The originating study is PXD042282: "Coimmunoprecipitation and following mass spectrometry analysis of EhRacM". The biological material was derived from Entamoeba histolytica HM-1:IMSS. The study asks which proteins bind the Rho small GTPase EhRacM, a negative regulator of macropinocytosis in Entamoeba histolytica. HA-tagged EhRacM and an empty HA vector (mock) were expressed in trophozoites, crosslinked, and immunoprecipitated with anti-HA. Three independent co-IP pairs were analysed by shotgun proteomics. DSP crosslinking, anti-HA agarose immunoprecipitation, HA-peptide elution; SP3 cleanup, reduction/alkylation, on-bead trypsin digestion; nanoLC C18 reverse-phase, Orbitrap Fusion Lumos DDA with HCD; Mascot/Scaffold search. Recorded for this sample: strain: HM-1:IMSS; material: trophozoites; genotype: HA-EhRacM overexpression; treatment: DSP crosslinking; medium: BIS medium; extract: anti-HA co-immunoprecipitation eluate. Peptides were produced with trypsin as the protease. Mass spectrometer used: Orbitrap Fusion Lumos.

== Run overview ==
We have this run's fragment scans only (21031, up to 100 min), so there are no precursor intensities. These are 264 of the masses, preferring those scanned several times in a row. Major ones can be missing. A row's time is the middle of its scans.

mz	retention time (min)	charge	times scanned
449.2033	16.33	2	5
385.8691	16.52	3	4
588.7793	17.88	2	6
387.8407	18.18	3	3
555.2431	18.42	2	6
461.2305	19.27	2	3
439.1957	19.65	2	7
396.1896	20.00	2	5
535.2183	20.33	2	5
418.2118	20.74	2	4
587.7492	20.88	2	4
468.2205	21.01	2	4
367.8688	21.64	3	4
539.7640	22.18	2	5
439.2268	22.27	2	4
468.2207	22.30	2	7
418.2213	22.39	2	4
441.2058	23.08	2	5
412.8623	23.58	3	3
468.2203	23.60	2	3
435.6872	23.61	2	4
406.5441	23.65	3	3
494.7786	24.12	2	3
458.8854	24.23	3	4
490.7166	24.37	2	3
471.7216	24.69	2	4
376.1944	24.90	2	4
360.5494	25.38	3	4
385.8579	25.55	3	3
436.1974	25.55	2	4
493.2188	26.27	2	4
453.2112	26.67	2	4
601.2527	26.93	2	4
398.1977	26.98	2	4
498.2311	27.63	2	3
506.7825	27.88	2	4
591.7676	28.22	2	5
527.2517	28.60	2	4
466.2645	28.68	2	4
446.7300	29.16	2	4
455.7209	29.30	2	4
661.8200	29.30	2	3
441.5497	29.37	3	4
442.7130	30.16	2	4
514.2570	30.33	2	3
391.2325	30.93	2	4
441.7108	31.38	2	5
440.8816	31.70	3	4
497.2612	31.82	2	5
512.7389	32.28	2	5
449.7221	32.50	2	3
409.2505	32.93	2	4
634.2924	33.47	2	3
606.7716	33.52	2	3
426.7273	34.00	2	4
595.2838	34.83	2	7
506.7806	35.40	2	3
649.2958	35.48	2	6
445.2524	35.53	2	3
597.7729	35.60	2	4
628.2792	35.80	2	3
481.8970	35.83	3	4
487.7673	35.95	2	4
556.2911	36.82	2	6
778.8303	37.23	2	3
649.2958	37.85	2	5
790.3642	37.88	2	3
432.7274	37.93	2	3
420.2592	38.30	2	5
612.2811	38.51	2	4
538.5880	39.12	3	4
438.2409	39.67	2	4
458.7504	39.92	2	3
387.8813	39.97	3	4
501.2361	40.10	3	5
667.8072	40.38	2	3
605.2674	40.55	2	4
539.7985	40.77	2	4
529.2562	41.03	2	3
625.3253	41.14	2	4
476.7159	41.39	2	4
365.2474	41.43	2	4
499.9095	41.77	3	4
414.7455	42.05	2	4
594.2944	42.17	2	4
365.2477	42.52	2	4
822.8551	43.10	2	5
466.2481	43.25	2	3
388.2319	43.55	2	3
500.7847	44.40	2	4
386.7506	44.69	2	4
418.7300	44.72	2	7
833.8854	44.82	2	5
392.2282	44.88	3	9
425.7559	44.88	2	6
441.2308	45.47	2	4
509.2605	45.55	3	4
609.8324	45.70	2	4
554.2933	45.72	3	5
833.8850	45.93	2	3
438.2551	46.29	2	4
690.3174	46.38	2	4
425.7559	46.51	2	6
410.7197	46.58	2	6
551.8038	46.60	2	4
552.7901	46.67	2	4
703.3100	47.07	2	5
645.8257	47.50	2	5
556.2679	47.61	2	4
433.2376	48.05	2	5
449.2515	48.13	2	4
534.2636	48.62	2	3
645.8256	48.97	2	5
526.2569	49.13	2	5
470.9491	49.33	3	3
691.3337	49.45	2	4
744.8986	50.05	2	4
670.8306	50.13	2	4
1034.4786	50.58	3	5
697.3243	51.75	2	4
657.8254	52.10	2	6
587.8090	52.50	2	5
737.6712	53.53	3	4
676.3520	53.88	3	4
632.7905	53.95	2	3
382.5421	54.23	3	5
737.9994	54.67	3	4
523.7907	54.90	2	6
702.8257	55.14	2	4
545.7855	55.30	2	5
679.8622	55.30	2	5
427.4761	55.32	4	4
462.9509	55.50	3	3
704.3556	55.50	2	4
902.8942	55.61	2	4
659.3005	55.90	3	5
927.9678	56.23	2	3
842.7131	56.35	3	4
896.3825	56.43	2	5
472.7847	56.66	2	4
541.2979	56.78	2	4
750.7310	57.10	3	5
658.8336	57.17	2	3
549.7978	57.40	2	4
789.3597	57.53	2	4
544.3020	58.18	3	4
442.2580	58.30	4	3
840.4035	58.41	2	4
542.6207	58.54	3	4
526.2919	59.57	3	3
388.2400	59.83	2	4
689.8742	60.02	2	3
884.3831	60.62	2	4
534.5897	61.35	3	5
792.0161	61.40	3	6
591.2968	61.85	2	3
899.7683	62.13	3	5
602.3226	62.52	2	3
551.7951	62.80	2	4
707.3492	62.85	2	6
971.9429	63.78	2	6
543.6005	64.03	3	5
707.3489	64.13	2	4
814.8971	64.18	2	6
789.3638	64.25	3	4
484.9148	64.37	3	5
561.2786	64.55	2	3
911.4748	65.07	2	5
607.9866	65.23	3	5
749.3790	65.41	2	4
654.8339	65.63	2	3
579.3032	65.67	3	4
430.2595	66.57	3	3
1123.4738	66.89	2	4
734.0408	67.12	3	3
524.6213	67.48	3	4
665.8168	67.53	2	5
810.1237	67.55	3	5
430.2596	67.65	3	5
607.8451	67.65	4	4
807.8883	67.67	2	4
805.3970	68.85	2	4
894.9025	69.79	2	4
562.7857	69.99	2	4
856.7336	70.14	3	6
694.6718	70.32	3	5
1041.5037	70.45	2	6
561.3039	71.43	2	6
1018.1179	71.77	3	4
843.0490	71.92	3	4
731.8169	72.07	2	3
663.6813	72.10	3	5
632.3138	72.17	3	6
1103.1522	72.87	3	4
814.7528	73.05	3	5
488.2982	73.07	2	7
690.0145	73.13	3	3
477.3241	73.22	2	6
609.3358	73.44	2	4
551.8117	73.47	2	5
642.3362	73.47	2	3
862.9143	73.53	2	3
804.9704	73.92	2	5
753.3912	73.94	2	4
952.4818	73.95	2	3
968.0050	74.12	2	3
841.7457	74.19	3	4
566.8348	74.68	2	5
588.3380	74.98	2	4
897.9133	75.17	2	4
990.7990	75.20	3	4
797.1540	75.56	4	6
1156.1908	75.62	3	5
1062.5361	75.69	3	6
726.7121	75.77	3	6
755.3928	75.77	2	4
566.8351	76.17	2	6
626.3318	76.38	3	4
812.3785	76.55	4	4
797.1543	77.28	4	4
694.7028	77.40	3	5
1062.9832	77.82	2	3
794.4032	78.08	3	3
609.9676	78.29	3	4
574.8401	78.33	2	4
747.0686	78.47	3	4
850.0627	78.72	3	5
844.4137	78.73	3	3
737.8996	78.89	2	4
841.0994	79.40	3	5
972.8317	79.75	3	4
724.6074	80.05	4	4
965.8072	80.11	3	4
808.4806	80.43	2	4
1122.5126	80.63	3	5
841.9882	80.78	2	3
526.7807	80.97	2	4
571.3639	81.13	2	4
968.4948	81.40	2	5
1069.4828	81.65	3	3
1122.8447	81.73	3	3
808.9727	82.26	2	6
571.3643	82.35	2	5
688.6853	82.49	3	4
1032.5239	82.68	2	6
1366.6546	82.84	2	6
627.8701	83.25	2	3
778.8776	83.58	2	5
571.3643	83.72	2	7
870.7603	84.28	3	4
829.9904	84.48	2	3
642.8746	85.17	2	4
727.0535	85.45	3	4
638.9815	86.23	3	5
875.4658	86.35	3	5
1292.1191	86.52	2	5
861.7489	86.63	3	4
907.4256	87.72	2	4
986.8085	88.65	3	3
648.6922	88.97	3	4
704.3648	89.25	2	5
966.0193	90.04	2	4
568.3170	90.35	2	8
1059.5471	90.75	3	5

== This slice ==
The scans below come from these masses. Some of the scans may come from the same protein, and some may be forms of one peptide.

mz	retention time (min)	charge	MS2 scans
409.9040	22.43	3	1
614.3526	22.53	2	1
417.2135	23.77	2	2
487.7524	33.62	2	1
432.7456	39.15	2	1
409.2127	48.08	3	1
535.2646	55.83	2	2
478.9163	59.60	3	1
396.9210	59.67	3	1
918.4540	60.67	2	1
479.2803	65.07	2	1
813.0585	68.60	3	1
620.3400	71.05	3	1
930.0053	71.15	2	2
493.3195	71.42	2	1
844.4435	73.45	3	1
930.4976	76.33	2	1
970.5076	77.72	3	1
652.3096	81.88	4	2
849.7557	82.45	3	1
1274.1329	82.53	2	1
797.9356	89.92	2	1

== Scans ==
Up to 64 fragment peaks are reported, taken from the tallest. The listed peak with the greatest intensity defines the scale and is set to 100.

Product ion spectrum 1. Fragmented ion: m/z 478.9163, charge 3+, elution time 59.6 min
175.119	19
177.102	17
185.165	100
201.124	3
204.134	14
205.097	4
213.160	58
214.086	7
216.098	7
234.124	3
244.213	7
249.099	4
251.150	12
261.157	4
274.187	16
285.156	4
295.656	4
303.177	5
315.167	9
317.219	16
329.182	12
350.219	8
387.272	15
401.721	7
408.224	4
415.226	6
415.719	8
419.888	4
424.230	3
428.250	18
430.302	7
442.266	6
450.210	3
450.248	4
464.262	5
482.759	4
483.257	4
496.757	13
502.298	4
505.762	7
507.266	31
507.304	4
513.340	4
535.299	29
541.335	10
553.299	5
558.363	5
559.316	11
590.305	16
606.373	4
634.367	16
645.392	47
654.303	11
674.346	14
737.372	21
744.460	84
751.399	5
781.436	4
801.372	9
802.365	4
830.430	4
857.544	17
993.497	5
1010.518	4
What it could be:
1. LHVNAVFM(+15.99)GFQR (firm, 99%)
Protein: 60S ribosomal protein L35a, putative (EHI_014110, B1N4V3)
Assignments:
507.266 y4+
535.299 b5+
737.372 y6-CH4SO+
175.119 y1+
590.305 y5-CH4SO+
634.367 b6+
251.150 b2+
654.303 y5+
801.372 y6+
350.219 b3+
464.262 b4+
303.177 y2+
606.373 a6+
507.304 a5+
781.436 b7+
450.248 y3+
Apparently also in the isolation window: VLVSQLIGK [z=2] - y2+ 204.134, b2+ 213.160, y3+ 317.219, y4+ 430.302, y5+ 558.363, y6+ 645.392, y7+ 744.460, y8+ 857.544

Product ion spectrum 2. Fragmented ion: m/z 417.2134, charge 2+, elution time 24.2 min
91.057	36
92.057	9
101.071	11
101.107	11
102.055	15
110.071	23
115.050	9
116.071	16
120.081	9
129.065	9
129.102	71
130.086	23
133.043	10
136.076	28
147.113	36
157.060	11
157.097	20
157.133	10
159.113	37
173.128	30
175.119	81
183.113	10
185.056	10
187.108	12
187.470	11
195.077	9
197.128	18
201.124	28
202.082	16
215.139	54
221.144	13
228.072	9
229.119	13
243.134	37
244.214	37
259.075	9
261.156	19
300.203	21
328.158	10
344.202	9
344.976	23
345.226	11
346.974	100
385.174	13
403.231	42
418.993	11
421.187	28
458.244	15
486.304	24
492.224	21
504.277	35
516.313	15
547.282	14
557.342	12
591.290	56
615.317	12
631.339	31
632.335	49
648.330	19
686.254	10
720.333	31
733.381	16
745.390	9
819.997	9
What it could be:
1. IEVAC(+57.02)GGK (firm, 99%)
Protein: Ribosome biogenesis protein WDR12 homolog (EHI_118030, C4LYY7)
Assignments:
129.102 y1-H2O+
591.290 y6+
215.139 a2+
243.134 b2+
147.113 y1+
720.333 y7+
421.187 y4+
130.086 y1-NH3+
492.224 y5+
261.156 y3+
102.055 Imm-E
187.108 y2-NH3+
101.107 Imm-K
133.043 Imm-C(cam)

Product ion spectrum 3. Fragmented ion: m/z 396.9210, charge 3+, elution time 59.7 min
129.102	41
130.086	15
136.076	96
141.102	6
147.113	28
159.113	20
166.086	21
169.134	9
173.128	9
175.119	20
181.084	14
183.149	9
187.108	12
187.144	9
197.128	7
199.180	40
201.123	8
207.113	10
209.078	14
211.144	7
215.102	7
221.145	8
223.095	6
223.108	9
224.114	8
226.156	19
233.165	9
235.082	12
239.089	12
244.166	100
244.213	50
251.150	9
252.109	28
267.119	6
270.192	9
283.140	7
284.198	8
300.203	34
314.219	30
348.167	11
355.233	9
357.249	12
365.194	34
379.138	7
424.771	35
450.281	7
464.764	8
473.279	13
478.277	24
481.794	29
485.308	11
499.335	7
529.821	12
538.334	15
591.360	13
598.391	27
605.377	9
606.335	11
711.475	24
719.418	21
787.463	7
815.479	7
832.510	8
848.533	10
What it could be:
1. LINHLLQLPK (firm, 99%)
Protein: Ribosome biogenesis protein WDR12 homolog (EHI_118030, C4LYY7)
Assignments:
244.166 y2+
129.102 y1-H2O+
199.180 a2+
424.771 y7++
365.194 int INH
481.794 y8++
147.113 y1+
598.391 y5+
711.475 y6+
478.277 b4+
226.156 y2-H2O+
130.086 y1-NH3+
538.334 y9++
473.279 y8-NH3++
591.360 b5+
357.249 y3+
529.821 y9-NH3++
485.308 y4+
848.533 y7+
355.233 int LLQ
832.510 b7+
450.281 a4+
815.479 b7-NH3+

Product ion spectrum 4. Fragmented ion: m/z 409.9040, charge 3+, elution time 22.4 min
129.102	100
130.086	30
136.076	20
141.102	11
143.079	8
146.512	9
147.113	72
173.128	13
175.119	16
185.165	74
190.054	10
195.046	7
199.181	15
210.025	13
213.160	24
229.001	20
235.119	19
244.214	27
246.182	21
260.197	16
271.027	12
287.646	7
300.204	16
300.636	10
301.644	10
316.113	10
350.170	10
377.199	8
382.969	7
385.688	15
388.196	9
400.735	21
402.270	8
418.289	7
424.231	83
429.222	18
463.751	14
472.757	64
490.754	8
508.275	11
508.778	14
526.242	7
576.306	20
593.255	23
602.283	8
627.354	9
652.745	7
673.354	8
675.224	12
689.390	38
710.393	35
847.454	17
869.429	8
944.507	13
What it could be:
1. IVAPHGNHGVVK (firm, 99%)
Protein: 60S ribosomal protein L35a, putative (EHI_014110, B1N4V3)
Assignments:
129.102 y1-H2O+
424.231 y8++
185.165 a2+
147.113 y1+
472.757 y9++
710.393 y7+
130.086 y1-NH3+
213.160 b2+
246.182 y2+
235.119 int PH
847.454 y8+
944.507 y9+
173.128 y3++
508.275 y10++
402.270 y4+

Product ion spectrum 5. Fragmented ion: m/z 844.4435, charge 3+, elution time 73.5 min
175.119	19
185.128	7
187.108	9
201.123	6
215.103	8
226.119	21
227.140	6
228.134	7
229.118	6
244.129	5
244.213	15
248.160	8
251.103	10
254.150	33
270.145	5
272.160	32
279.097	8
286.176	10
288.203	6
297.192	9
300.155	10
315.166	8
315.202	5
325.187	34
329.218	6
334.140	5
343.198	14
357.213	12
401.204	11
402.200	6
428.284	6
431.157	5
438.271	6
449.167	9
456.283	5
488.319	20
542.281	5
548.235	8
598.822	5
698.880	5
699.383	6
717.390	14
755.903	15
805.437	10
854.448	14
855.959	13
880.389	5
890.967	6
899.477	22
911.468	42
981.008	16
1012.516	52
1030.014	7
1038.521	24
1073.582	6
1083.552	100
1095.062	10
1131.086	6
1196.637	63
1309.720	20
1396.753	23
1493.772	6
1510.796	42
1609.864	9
What it could be:
1. VATALDYSTVNSLIATGHNDSIIR (firm, 99%)
Protein: Ribosome biogenesis protein WDR12 homolog (EHI_118030, C4LYY7)
Assignments:
1083.552 y10+
1196.637 y11+
1012.516 y9+
1510.796 y14+
911.468 y8+
325.187 b4-H2O+
254.150 b3-H2O+
272.160 b3+
1038.521 y19++
1396.753 y13+
899.477 y17++
226.119 int ATA-H2O
1309.720 y12+
488.319 y4+
175.119 y1+
981.008 y18++
755.903 y14++
343.198 b4+
854.448 y7+
717.390 y6+
855.959 y16++
357.213 int ATAL
401.204 int TALD
805.437 y15++
1095.062 y20++
300.155 int ALD
251.103 int YS
286.176 int TAL
1609.864 y15+
315.166 int TVN
279.097 int DY
185.128 int AL
1030.014 y19-NH3++
229.118 int LD
201.123 int TV
1493.772 y14-NH3+
402.200 int STVN
288.203 y2+
428.284 a5+
890.967 y17-NH3++
438.271 b5-H2O+
699.383 y6-H2O+
315.202 a4+
244.129 int ATA
698.880 y13++
598.822 y11++
456.283 b5+
542.281 y10++

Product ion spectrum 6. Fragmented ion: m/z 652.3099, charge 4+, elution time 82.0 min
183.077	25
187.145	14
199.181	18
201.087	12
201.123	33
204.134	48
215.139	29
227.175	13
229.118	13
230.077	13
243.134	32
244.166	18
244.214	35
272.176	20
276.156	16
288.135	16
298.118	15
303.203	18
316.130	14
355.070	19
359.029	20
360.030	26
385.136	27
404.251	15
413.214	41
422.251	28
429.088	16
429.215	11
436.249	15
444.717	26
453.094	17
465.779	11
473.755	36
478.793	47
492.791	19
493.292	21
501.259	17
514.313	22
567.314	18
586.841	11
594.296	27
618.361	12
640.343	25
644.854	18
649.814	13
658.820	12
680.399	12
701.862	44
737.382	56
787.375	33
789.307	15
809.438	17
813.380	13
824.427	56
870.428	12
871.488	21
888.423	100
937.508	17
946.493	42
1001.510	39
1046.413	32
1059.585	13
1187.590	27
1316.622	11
What it could be:
1. EASDM(+15.99)KEQELLEWITM(+15.99)NLHEK (good, 90%)
Protein: Long-chain-fatty-acid--CoA ligase, putative (EHI_029050, C4M4W9)
Assignments:
888.423 y7+
824.427 y7-CH4SO+
413.214 y3+
1001.510 y8+
787.375 y6+
1046.413 b9-H2O+
1187.590 y9+
385.136 b4-H2O+
594.296 y9++
444.717 y7++
183.077 b2-H2O+
640.343 y5+
937.508 y8-CH4SO+
501.259 y8++
276.156 y2+
789.307 b7-H2O+
649.814 y10-H2O++
658.820 y10++
201.087 b2+
429.215 int LEW
1316.622 y10+

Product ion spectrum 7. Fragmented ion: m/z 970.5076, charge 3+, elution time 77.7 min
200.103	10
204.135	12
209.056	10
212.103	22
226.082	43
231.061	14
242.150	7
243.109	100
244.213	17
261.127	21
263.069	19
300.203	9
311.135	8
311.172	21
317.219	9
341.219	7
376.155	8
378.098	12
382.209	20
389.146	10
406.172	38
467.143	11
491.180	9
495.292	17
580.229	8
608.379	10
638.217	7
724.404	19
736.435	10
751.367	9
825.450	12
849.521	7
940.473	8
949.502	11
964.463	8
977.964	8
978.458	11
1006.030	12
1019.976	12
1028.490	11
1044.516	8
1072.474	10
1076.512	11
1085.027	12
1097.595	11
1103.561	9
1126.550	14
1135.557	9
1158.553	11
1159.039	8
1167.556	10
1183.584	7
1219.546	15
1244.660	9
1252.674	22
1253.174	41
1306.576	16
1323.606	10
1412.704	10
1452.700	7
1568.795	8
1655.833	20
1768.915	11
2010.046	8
What it could be:
1. NQYPNVALLQISGVNTKEDTPFYIGK (firm, 99%)
Protein: 60S ribosomal protein L35a, putative (EHI_014110, B1N4V3)
Assignments:
243.109 b2+
226.082 b2-NH3+
1253.174 y23++ 13C
406.172 b3+
1252.674 y23++
311.172 int PNV
1655.833 y15+
382.209 int PNVA
724.404 y6+
495.292 int PNVAL
825.450 y7+
204.135 y2+
1097.595 y20++
1768.915 y16+
1412.704 y12+
608.379 int PNVALL
389.146 b3-NH3+
317.219 y3+
1568.795 y14+
2010.046 y18+
940.473 y8+

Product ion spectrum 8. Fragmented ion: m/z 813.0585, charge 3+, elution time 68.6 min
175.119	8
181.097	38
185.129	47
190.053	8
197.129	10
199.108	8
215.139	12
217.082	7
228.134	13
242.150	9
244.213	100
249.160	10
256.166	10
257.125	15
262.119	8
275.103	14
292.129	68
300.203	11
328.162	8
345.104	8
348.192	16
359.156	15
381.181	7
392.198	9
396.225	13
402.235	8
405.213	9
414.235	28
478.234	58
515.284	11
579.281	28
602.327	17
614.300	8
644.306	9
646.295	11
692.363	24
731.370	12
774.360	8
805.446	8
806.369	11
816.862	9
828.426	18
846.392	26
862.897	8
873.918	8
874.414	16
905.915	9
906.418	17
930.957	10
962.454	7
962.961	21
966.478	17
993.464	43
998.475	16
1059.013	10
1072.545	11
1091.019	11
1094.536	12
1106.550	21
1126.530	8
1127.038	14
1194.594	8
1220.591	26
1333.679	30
What it could be:
1. ALYIEHTPFSEDNDLLTPSM(+15.99)K (good, 90%)
Protein: Long-chain-fatty-acid--CoA ligase, putative (EHI_029050, C4M4W9)
Assignments:
478.234 y4+
185.129 b2+
414.235 y4-CH4SO+
579.281 y5+
692.363 y6+
828.426 b7+
348.192 b3+
1072.545 b9+
515.284 y5-CH4SO+
816.862 b14++
345.104 int DND
805.446 y7+
381.181 y3+

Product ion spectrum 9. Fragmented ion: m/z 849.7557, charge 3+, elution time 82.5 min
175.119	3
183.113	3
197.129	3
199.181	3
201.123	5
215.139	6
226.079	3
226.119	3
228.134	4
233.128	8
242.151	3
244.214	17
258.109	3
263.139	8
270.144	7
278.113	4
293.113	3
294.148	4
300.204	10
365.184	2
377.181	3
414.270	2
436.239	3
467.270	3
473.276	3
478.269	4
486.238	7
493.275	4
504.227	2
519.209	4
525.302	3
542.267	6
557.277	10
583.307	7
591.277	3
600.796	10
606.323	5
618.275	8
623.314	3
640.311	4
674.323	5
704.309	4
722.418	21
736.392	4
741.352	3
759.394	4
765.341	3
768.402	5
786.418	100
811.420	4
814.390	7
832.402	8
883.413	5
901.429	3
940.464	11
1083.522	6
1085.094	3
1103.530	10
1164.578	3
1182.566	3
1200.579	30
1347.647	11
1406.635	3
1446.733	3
What it could be:
1. ISSSENPVSVTVFPYEEVFTTSK (firm, 99%)
Protein: Uncharacterized protein (EHI_007930, C4LYD0)
Assignments:
1200.579 y10+
1347.647 y11+
940.464 y8+
1103.530 y9+
600.796 y10++
618.275 b6+
583.307 y5+
814.390 b8+
270.144 b3-H2O+
1083.522 b11-H2O+
883.413 b9-H2O+
674.323 y11++
201.123 b2+
811.420 y7+
519.209 int PYEE
901.429 b9+
436.239 y4+
765.341 int PYEEVF
1182.566 y10-H2O+
1446.733 y12+
183.113 b2-H2O+
504.227 b5+

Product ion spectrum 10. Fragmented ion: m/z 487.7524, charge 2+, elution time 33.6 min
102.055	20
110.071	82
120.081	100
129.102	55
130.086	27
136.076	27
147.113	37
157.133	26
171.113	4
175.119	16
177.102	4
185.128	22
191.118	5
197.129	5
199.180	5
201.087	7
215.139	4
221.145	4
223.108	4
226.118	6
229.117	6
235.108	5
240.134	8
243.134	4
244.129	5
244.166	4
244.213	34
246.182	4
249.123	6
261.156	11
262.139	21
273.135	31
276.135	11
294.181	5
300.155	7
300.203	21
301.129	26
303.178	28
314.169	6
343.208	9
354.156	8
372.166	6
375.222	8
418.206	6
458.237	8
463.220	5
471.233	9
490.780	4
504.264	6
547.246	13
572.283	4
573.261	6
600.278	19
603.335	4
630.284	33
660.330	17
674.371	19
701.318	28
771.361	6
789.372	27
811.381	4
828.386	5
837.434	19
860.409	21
What it could be:
1. HYAVEIDK (firm, 99%)
Protein: Long-chain-fatty-acid--CoA ligase, putative (EHI_029050, C4M4W9)
Assignments:
110.071 Imm-H
129.102 y1-H2O+
147.113 y1+
273.135 a2+
136.076 Imm-Y
130.086 y1-NH3+
301.129 b2+
262.139 y2+
102.055 Imm-E
837.434 y7+
674.371 y6+
600.278 b5+
471.233 b4+
375.222 y3+
354.156 b3-H2O+
300.155 int AVE
504.264 y4+
372.166 b3+
244.129 y2-H2O+
828.386 b7+
463.220 int YAVE
603.335 y5+
572.283 a5+
Apparently also in the isolation window: LAELEDQR [z=2] - y1+ 175.119, b2+ 185.128, y2+ 303.178, b3+ 314.169, y3+ 418.206, y4+ 547.246, y5+ 660.330, y6+ 789.372, y7+ 860.409

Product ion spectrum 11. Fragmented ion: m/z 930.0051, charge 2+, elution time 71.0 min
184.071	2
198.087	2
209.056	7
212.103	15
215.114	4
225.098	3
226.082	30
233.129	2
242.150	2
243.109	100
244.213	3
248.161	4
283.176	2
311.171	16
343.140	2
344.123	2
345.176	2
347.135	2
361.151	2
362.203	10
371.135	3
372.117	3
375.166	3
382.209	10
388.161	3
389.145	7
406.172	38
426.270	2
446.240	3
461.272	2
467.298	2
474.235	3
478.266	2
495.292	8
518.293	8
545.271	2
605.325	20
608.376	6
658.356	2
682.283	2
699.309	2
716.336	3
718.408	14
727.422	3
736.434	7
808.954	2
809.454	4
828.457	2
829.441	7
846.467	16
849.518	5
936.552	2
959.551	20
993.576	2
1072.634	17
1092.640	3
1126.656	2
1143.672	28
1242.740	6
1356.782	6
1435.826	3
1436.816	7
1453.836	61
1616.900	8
Relative to scan 7, the neutral mass is about 1050.51 Da lighter. Shared peaks include scan 7's b2+ and b3+. Moved by the same mass: scan 7's y12+ to 362.203 (y3+ here), y14+ to 518.293 (y5+ here), y15+ to 605.325 (y6+ here), y16+ to 718.408 (y7+ here), y18+ to 959.551 (y9+ here).
What it could be:
1. NQYPNVALLQISGVNTK (firm, 99%)
Protein: 60S ribosomal protein L35a, putative (EHI_014110, B1N4V3)
Assignments:
243.109 b2+
1453.836 y14+
406.172 b3+
226.082 b2-NH3+
1143.672 y11+
605.325 y6+
959.551 y9+
1072.634 y10+
846.467 y8+
311.171 int PNV
212.103 int PN
718.408 y7+
362.203 y3+
382.209 int PNVA
518.293 y5+
495.292 int PNVAL
1616.900 y15+
389.145 b3-NH3+
829.441 y8-NH3+
1436.816 y14-NH3+
1242.740 y12+
608.376 int PNVALL
1356.782 y13+
215.114 a2+
809.454 y15++ 13C
248.161 y2+
474.235 int YPNV
375.166 int YPN
225.098 b2-H2O+
716.336 b6+
727.422 y14++
1435.826 y14-H2O+
388.161 b3-H2O+
808.954 y15++
699.309 b6-NH3+
828.457 y8-H2O+
461.272 y4+
242.150 int LQ
1126.656 y11-NH3+
426.270 int ALLQ
345.176 y3-NH3+

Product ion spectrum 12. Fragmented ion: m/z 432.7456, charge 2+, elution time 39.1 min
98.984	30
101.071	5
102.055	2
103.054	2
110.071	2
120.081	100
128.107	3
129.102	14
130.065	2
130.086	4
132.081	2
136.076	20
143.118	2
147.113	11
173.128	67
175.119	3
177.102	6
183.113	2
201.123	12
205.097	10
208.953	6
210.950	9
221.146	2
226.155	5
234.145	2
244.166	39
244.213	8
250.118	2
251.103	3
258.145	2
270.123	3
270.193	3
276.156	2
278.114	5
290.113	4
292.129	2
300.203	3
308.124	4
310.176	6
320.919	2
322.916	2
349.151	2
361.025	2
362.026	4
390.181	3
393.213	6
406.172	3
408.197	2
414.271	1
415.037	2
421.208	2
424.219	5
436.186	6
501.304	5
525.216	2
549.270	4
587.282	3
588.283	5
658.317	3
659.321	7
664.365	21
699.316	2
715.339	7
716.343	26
What it could be:
1. TVYSGIPK (firm, 99%)
Protein: Uncharacterized protein (EHI_007930, C4LYD0)
Assignments:
173.128 a2+
244.166 y2+
664.365 y6+
136.076 Imm-Y
129.102 y1-H2O+
201.123 b2+
147.113 y1+
501.304 y5+
226.155 y2-H2O+
308.124 int YSG
130.086 y1-NH3+
290.113 int YSG-H2O
258.145 int SGI
421.208 int YSGI
183.113 b2-H2O+
414.271 y4+
Apparently also in the isolation window: FGAYNYK [z=2] - b2+ 205.097, y2+ 310.176, y3+ 424.219, y4+ 587.282, y5+ 658.317, y6+ 715.339

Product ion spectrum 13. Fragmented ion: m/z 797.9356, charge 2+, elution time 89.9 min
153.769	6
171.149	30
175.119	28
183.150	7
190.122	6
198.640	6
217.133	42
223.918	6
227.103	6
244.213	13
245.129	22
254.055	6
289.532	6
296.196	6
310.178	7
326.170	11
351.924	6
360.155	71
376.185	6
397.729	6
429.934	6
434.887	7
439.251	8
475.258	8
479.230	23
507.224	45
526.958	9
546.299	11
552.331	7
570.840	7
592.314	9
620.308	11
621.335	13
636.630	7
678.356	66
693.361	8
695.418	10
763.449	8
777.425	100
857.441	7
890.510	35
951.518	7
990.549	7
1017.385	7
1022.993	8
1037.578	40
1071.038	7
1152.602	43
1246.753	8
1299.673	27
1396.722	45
What it could be:
1. VVPFDFIVGGEFLR (firm, 99%)
Protein: Ribosome biogenesis protein WDR12 homolog (EHI_118030, C4LYY7)
Assignments:
777.425 y7+
360.155 int PFD
678.356 y6+
1396.722 y12+
507.224 int PFDF
1152.602 y10+
217.133 int PF-CO
1037.578 y9+
890.510 y8+
171.149 a2+
175.119 y1+
1299.673 y11+
245.129 int PF
621.335 y5+
620.308 int PFDFI
546.299 y4-H2O+
475.258 int DFIV
376.185 int DFI
296.196 b3+

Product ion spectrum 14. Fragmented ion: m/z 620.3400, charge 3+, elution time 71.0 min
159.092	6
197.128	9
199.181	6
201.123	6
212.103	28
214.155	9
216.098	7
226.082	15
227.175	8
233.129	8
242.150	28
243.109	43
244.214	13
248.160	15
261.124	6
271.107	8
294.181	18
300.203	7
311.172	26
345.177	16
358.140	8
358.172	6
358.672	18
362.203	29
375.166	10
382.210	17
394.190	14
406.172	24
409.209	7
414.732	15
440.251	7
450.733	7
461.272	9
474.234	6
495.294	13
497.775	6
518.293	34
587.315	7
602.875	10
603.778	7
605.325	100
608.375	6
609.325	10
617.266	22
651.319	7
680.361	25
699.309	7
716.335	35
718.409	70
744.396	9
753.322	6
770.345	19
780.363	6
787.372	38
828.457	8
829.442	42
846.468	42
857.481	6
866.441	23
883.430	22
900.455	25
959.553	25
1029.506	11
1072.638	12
The same neutral mass as scan 11, in a different charge state and at about the same time. Shared peaks include scan 11's y3+, y4+, y5+, y6+, y7+, y8+, y9+ and y10+.
What it could be:
1. NQYPNVALLQISGVNTK (firm, 99%)
Protein: 60S ribosomal protein L35a, putative (EHI_014110, B1N4V3)
Assignments:
605.325 y6+
718.409 y7+
243.109 b2+
846.468 y8+
829.442 y8-NH3+
787.372 b7+
716.335 b6+
518.293 y5+
362.203 y3+
242.150 int LQ
212.103 int PN
311.172 int PNV
900.455 b8+
959.553 y9+
406.172 b3+
617.266 b5+
883.430 b8-NH3+
770.345 b7-NH3+
382.210 int PNVA
345.177 y3-NH3+
414.732 y8-H2O++
248.160 y2+
226.082 b2-NH3+
495.294 int PNVAL
1072.638 y10+
375.166 int YPN
214.155 int LQ-CO
461.272 y4+
227.175 int LL
233.129 int YP-CO
828.457 y8-H2O+
587.315 y6-H2O+
699.309 b6-NH3+
216.098 int NT
199.181 int LL-CO
474.234 int YPNV
201.123 int IS
261.124 int YP
608.375 int PNVALL
358.172 int SGVN

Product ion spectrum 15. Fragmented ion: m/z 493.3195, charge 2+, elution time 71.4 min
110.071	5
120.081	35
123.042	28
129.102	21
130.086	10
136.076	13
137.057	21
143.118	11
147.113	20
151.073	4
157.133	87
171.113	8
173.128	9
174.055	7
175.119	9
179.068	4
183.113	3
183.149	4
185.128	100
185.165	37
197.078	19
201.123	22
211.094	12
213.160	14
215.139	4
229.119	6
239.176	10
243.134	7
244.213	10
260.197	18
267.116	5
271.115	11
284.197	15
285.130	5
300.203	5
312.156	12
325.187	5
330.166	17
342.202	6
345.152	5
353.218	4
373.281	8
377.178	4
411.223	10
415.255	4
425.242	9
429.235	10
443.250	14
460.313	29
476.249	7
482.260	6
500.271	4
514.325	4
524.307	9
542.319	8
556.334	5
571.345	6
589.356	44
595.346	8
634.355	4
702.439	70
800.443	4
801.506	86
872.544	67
What it could be:
1. IAVIESLLK (firm, 99%)
Protein: TLDc domain-containing protein (EHI_110780, C4LUC5)
Assignments:
185.128 b2+
157.133 a2+
801.506 y7+
702.439 y6+
872.544 y8+
589.356 y5+
185.165 int VI-CO
460.313 y4+
201.123 int SL
129.102 y1-H2O+
147.113 y1+
260.197 y2+
330.166 int IES
284.197 b3+
213.160 int VI
443.250 int IESL
312.156 int IES-H2O
143.118 int AV-CO
130.086 y1-NH3+
429.235 int VIES
173.128 int SL-CO
171.113 int AV
373.281 y3+
595.346 b6-H2O+
243.134 int IE
571.345 y5-H2O+
342.202 int VIE
215.139 int IE-CO
183.113 int SL-H2O

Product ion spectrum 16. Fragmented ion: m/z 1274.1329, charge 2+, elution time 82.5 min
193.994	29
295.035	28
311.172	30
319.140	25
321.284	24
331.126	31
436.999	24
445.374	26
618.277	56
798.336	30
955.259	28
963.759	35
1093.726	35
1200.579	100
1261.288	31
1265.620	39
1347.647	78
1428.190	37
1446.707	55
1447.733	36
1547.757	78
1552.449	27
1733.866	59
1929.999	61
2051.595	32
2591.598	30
The same neutral mass as scan 9, at another charge and at about the same time. The peaks in common include scan 9's b6+, y10+, y11+ and y12+.
What it could be:
1. ISSSENPVSVTVFPYEEVFTTSK (good, 90%)
Protein: Uncharacterized protein (EHI_007930, C4LYD0)
Assignments:
1200.579 y10+
1347.647 y11+
1547.757 y13+
1929.999 y17+
1733.866 y15+
618.277 b6+
1446.707 y12+
1265.620 precursor-NH3++
331.126 int SEN
311.172 int NPV

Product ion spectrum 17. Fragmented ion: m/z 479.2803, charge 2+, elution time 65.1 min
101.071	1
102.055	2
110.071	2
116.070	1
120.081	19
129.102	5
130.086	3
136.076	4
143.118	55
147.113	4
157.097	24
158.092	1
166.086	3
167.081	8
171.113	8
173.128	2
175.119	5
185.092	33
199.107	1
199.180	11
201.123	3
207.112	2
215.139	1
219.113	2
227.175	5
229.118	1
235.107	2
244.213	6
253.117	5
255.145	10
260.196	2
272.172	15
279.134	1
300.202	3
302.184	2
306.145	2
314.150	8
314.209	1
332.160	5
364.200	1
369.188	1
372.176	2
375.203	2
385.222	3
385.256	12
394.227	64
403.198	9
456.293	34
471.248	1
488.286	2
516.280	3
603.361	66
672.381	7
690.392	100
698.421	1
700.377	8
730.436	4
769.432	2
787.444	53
What it could be:
1. GIPSFAIPR (firm, 99%)
Protein: Long-chain-fatty-acid--CoA ligase, putative (EHI_029050, C4M4W9)
Assignments:
690.392 y6+
603.361 y5+
394.227 y7++
143.118 a2+
787.444 y7+
456.293 y4+
185.092 int PS
157.097 int PS-CO
120.081 Imm-F
272.172 y2+
385.256 y3+
255.145 y2-NH3+
403.198 int PSFA
171.113 b2+
314.150 int PSF-H2O
167.081 int PS-H2O
672.381 y6-H2O+
332.160 int PSF
175.119 y1+
516.280 int PSFAI
385.222 y7-H2O++
769.432 y7-H2O+
235.107 int SF
207.112 int SF-CO
302.184 y5++
219.113 int FA
306.145 int SFA
158.092 y1-NH3+

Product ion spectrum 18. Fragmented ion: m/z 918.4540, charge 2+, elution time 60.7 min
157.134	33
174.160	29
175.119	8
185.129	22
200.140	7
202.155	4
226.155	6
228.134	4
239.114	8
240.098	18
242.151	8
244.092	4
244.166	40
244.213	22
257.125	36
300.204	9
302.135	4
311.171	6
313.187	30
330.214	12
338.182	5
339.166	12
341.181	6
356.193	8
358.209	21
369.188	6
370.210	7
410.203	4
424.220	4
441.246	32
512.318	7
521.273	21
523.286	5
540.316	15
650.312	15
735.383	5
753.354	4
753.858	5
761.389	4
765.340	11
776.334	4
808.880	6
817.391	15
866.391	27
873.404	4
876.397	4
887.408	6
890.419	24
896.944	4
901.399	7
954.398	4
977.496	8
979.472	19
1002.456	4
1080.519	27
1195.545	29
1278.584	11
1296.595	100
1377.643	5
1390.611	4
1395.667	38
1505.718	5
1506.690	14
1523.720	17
What it could be:
1. ALQQVTDTLTDEYNPK (firm, 99%)
Protein: Protein MAK16 homolog (EHI_198690, C4LWR5)
Assignments:
1296.595 y11+
244.166 y2+
1395.667 y12+
257.125 int QQ
157.134 a2+
441.246 b4+
313.187 b3+
1195.545 y10+
1080.519 y9+
866.391 y7+
185.129 b2+
521.273 y4+
358.209 y3+
979.472 y8+
1523.720 y13+
817.391 y14-H2O++
540.316 b5+
650.312 y5+
1506.690 y13-NH3+
765.340 y6+
1278.584 y11-H2O+
242.151 int LQ
356.193 int QQV
370.210 int LQQ
200.140 int QV-CO
512.318 a5+
341.181 y3-NH3+
226.155 y2-H2O+
753.858 y13-NH3++
1377.643 y12-H2O+
523.286 b5-NH3+
1505.718 y13-H2O+
424.220 b4-NH3+
228.134 int QV
753.354 y13-H2O++

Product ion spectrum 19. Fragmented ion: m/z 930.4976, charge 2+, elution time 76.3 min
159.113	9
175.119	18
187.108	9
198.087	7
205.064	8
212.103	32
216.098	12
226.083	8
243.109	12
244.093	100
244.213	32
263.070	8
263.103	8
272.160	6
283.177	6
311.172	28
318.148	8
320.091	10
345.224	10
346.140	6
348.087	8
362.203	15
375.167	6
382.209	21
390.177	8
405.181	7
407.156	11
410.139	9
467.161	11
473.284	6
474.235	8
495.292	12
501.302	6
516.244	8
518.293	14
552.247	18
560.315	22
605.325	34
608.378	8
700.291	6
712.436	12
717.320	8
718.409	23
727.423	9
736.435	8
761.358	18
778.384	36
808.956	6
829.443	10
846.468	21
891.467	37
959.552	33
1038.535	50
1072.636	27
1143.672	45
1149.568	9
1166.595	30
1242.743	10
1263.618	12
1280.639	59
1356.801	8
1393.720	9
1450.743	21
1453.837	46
Relative to scan 14, the neutral mass is about 0.98 Da heavier. The peaks in common include that scan's y3+, y5+, y6+, y7+, y8+, y9+ and y10+. Moved by the same mass: scan 14's b2+ to 244.093, b3+ to 407.156, b6+ to 717.320.
What it could be:
1. N(+0.98)QYPNVALLQISGVNTK (fair, 80%)
2. NQ(+0.98)YPNVALLQISGVNTK (speculative, 15%)
Protein: 60S ribosomal protein L35a, putative (EHI_014110, B1N4V3)
Assignments, assuming the first:
244.093 b2+
1453.837 y14+
1143.672 y11+
605.325 y6+
959.552 y9+
311.172 int PNV
1072.636 y10+
718.409 y7+
846.468 y8+
382.209 int PNVA
362.203 y3+
518.293 y5+
216.098 a2+
495.292 int PNVAL
407.156 b3+
829.443 y8-NH3+
1242.743 y12+
727.423 y14++
226.083 b2-H2O+
474.235 int YPNV
717.320 b6+
608.378 int PNVALL
375.167 int YPN
808.956 y15++
700.291 b6-NH3+

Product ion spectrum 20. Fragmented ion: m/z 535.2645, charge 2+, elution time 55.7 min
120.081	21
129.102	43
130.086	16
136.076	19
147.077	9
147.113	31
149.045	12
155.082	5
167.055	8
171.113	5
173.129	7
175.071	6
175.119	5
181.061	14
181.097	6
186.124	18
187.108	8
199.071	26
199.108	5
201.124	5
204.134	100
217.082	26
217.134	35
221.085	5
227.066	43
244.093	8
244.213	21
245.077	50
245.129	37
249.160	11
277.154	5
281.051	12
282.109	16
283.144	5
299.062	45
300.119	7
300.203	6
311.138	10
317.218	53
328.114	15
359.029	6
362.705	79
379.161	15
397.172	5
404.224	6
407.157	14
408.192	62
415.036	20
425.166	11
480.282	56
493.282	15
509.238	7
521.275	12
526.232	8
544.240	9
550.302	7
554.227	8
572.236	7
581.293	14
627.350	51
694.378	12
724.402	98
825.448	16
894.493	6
Compared with scan 7, the neutral mass is about 1839.99 Da lighter. Shared peaks include scan 7's y2+, y3+, y6+ and y7+.
What it could be:
1. EDTPFYIGK (firm, 99%)
Protein: 60S ribosomal protein L35a, putative (EHI_014110, B1N4V3)
Assignments:
204.134 y2+
724.402 y6+
362.705 y6++
408.192 int PFY
480.282 y4+
317.218 y3+
627.350 y5+
245.077 b2+
227.066 b2-H2O+
129.102 y1-H2O+
245.129 int PF
217.134 int PF-CO
147.113 y1+
217.082 a2+
120.081 Imm-F
136.076 Imm-Y
186.124 y2-H2O+
825.448 y7+
130.086 y1-NH3+
328.114 b3-H2O+
521.275 int PFYI
425.166 b4-H2O+
249.160 int YI-CO
311.138 int FY
187.108 y2-NH3+
572.236 b5-H2O+
509.238 int TPFY
181.097 int TP-H2O
404.224 y7-H2O++
283.144 int FY-CO
277.154 int YI
199.108 int TP
171.113 int IG

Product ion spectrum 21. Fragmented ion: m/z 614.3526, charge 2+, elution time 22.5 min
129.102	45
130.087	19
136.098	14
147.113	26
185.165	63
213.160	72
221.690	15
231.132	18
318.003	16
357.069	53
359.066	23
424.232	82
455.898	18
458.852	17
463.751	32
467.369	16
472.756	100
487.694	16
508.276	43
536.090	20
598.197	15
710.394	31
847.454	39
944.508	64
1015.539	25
Same neutral mass as scan 4, at another charge and at about the same time. The peaks in common include scan 4's b2+, y1+, y7+, y8+, y8++, y9+, y9++ and y10++.
What it could be:
1. IVAPHGNHGVVK (good, 90%)
Protein: 60S ribosomal protein L35a, putative (EHI_014110, B1N4V3)
Assignments:
472.756 y9++
424.232 y8++
213.160 b2+
944.508 y9+
185.165 a2+
129.102 y1-H2O+
508.276 y10++
847.454 y8+
710.394 y7+
147.113 y1+
1015.539 y10+
130.087 y1-NH3+

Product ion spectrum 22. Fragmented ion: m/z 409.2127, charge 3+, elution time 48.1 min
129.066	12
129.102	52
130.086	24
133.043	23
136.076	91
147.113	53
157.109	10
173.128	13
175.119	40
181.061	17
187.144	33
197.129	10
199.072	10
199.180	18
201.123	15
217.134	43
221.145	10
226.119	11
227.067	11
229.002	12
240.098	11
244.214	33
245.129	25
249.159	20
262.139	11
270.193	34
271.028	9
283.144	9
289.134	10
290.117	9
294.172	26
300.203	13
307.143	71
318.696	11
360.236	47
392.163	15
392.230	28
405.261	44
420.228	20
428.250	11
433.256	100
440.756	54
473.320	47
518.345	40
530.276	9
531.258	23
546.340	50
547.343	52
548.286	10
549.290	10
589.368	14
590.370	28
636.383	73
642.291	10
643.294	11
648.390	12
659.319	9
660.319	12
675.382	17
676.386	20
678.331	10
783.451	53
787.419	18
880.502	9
Compared with scan 20, this peptide measures about 156.10 Da heavier. Shifted by that mass: scan 20's y2+ to 360.236 (y3+ here), y3+ to 473.320 (y4+ here), y4+ to 636.383 (y5+ here), y5+ to 783.451 (y6+ here), y6+ to 880.502 (y7+ here).
What it could be:
1. EDTPFYIGKR (firm, 99%)
Protein: 60S ribosomal protein L35a, putative (EHI_014110, B1N4V3)
Assignments:
136.076 Imm-Y
636.383 y5+
440.756 y7++
783.451 y6+
473.320 y4+
360.236 y3+
175.119 y1+
392.230 y6++
294.172 y7+++
227.067 b2-H2O+
318.696 y5++
157.109 y1-H2O+
880.502 y7+
Apparently also in the isolation window: RLYLEQIC(+57.02)K [z=3] - y1+ 147.113, b2+ 270.193, y2+ 307.143, y3+ 420.228, b3+ 433.256, b4+ 546.340, y4+ 548.286, b5+ 675.382

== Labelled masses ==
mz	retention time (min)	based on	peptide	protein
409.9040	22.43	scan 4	IVAPHGNHGVVK	60S ribosomal protein L35a, putative (B1N4V3)
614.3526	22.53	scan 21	IVAPHGNHGVVK	60S ribosomal protein L35a, putative (B1N4V3)
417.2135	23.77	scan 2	IEVAC(+57.02)GGK	Ribosome biogenesis protein WDR12 homolog (C4LYY7)
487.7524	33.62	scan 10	HYAVEIDK	Long-chain-fatty-acid--CoA ligase, putative (C4M4W9)
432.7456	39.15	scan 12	TVYSGIPK	Uncharacterized protein (C4LYD0)
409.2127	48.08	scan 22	EDTPFYIGKR	60S ribosomal protein L35a, putative (B1N4V3)
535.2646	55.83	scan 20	EDTPFYIGK	60S ribosomal protein L35a, putative (B1N4V3)
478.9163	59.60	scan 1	LHVNAVFM(+15.99)GFQR	60S ribosomal protein L35a, putative (B1N4V3)
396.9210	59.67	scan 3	LINHLLQLPK	Ribosome biogenesis protein WDR12 homolog (C4LYY7)
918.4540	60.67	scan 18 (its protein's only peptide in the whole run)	ALQQVTDTLTDEYNPK	Protein MAK16 homolog (C4LWR5) (rests on one peptide)
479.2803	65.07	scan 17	GIPSFAIPR	Long-chain-fatty-acid--CoA ligase, putative (C4M4W9)
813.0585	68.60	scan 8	ALYIEHTPFSEDNDLLTPSM(+15.99)K	Long-chain-fatty-acid--CoA ligase, putative (C4M4W9)
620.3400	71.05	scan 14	NQYPNVALLQISGVNTK	60S ribosomal protein L35a, putative (B1N4V3)
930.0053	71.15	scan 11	NQYPNVALLQISGVNTK	60S ribosomal protein L35a, putative (B1N4V3)
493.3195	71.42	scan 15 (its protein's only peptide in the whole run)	IAVIESLLK	TLDc domain-containing protein (C4LUC5) (rests on one peptide)
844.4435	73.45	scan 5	VATALDYSTVNSLIATGHNDSIIR	Ribosome biogenesis protein WDR12 homolog (C4LYY7)
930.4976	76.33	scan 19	N(+0.98)QYPNVALLQISGVNTK (site uncertain)	60S ribosomal protein L35a, putative (B1N4V3)
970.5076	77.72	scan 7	NQYPNVALLQISGVNTKEDTPFYIGK	60S ribosomal protein L35a, putative (B1N4V3)
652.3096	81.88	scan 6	EASDM(+15.99)KEQELLEWITM(+15.99)NLHEK	Long-chain-fatty-acid--CoA ligase, putative (C4M4W9)
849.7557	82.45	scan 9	ISSSENPVSVTVFPYEEVFTTSK	Uncharacterized protein (C4LYD0)
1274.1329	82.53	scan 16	ISSSENPVSVTVFPYEEVFTTSK	Uncharacterized protein (C4LYD0)
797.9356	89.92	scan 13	VVPFDFIVGGEFLR	Ribosome biogenesis protein WDR12 homolog (C4LYY7)

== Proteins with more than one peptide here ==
- Scans 1, 4, 7, 11, 14, 19, 20, 21 and 22: 6 peptides of 60S ribosomal protein L35a, putative (EHI_014110, B1N4V3). These scans cover residues 6-17, 21-47 and 72-83 of its 108 residues.
- Scans 2, 3, 5 and 13: 4 peptides of Ribosome biogenesis protein WDR12 homolog (EHI_118030, C4LYY7). These scans cover residues 38-61, 158-165 and 290-313 of its 406 residues.
- Scans 6, 8, 10 and 17: 4 peptides of Long-chain-fatty-acid--CoA ligase, putative (EHI_029050, C4M4W9). These scans cover residues 538-588 and 597-604 of its 613 residues.
- Scans 9, 12 and 16: 2 peptides of Uncharacterized protein (EHI_007930, C4LYD0). These scans cover residues 128-150 and 265-272 of its 410 residues.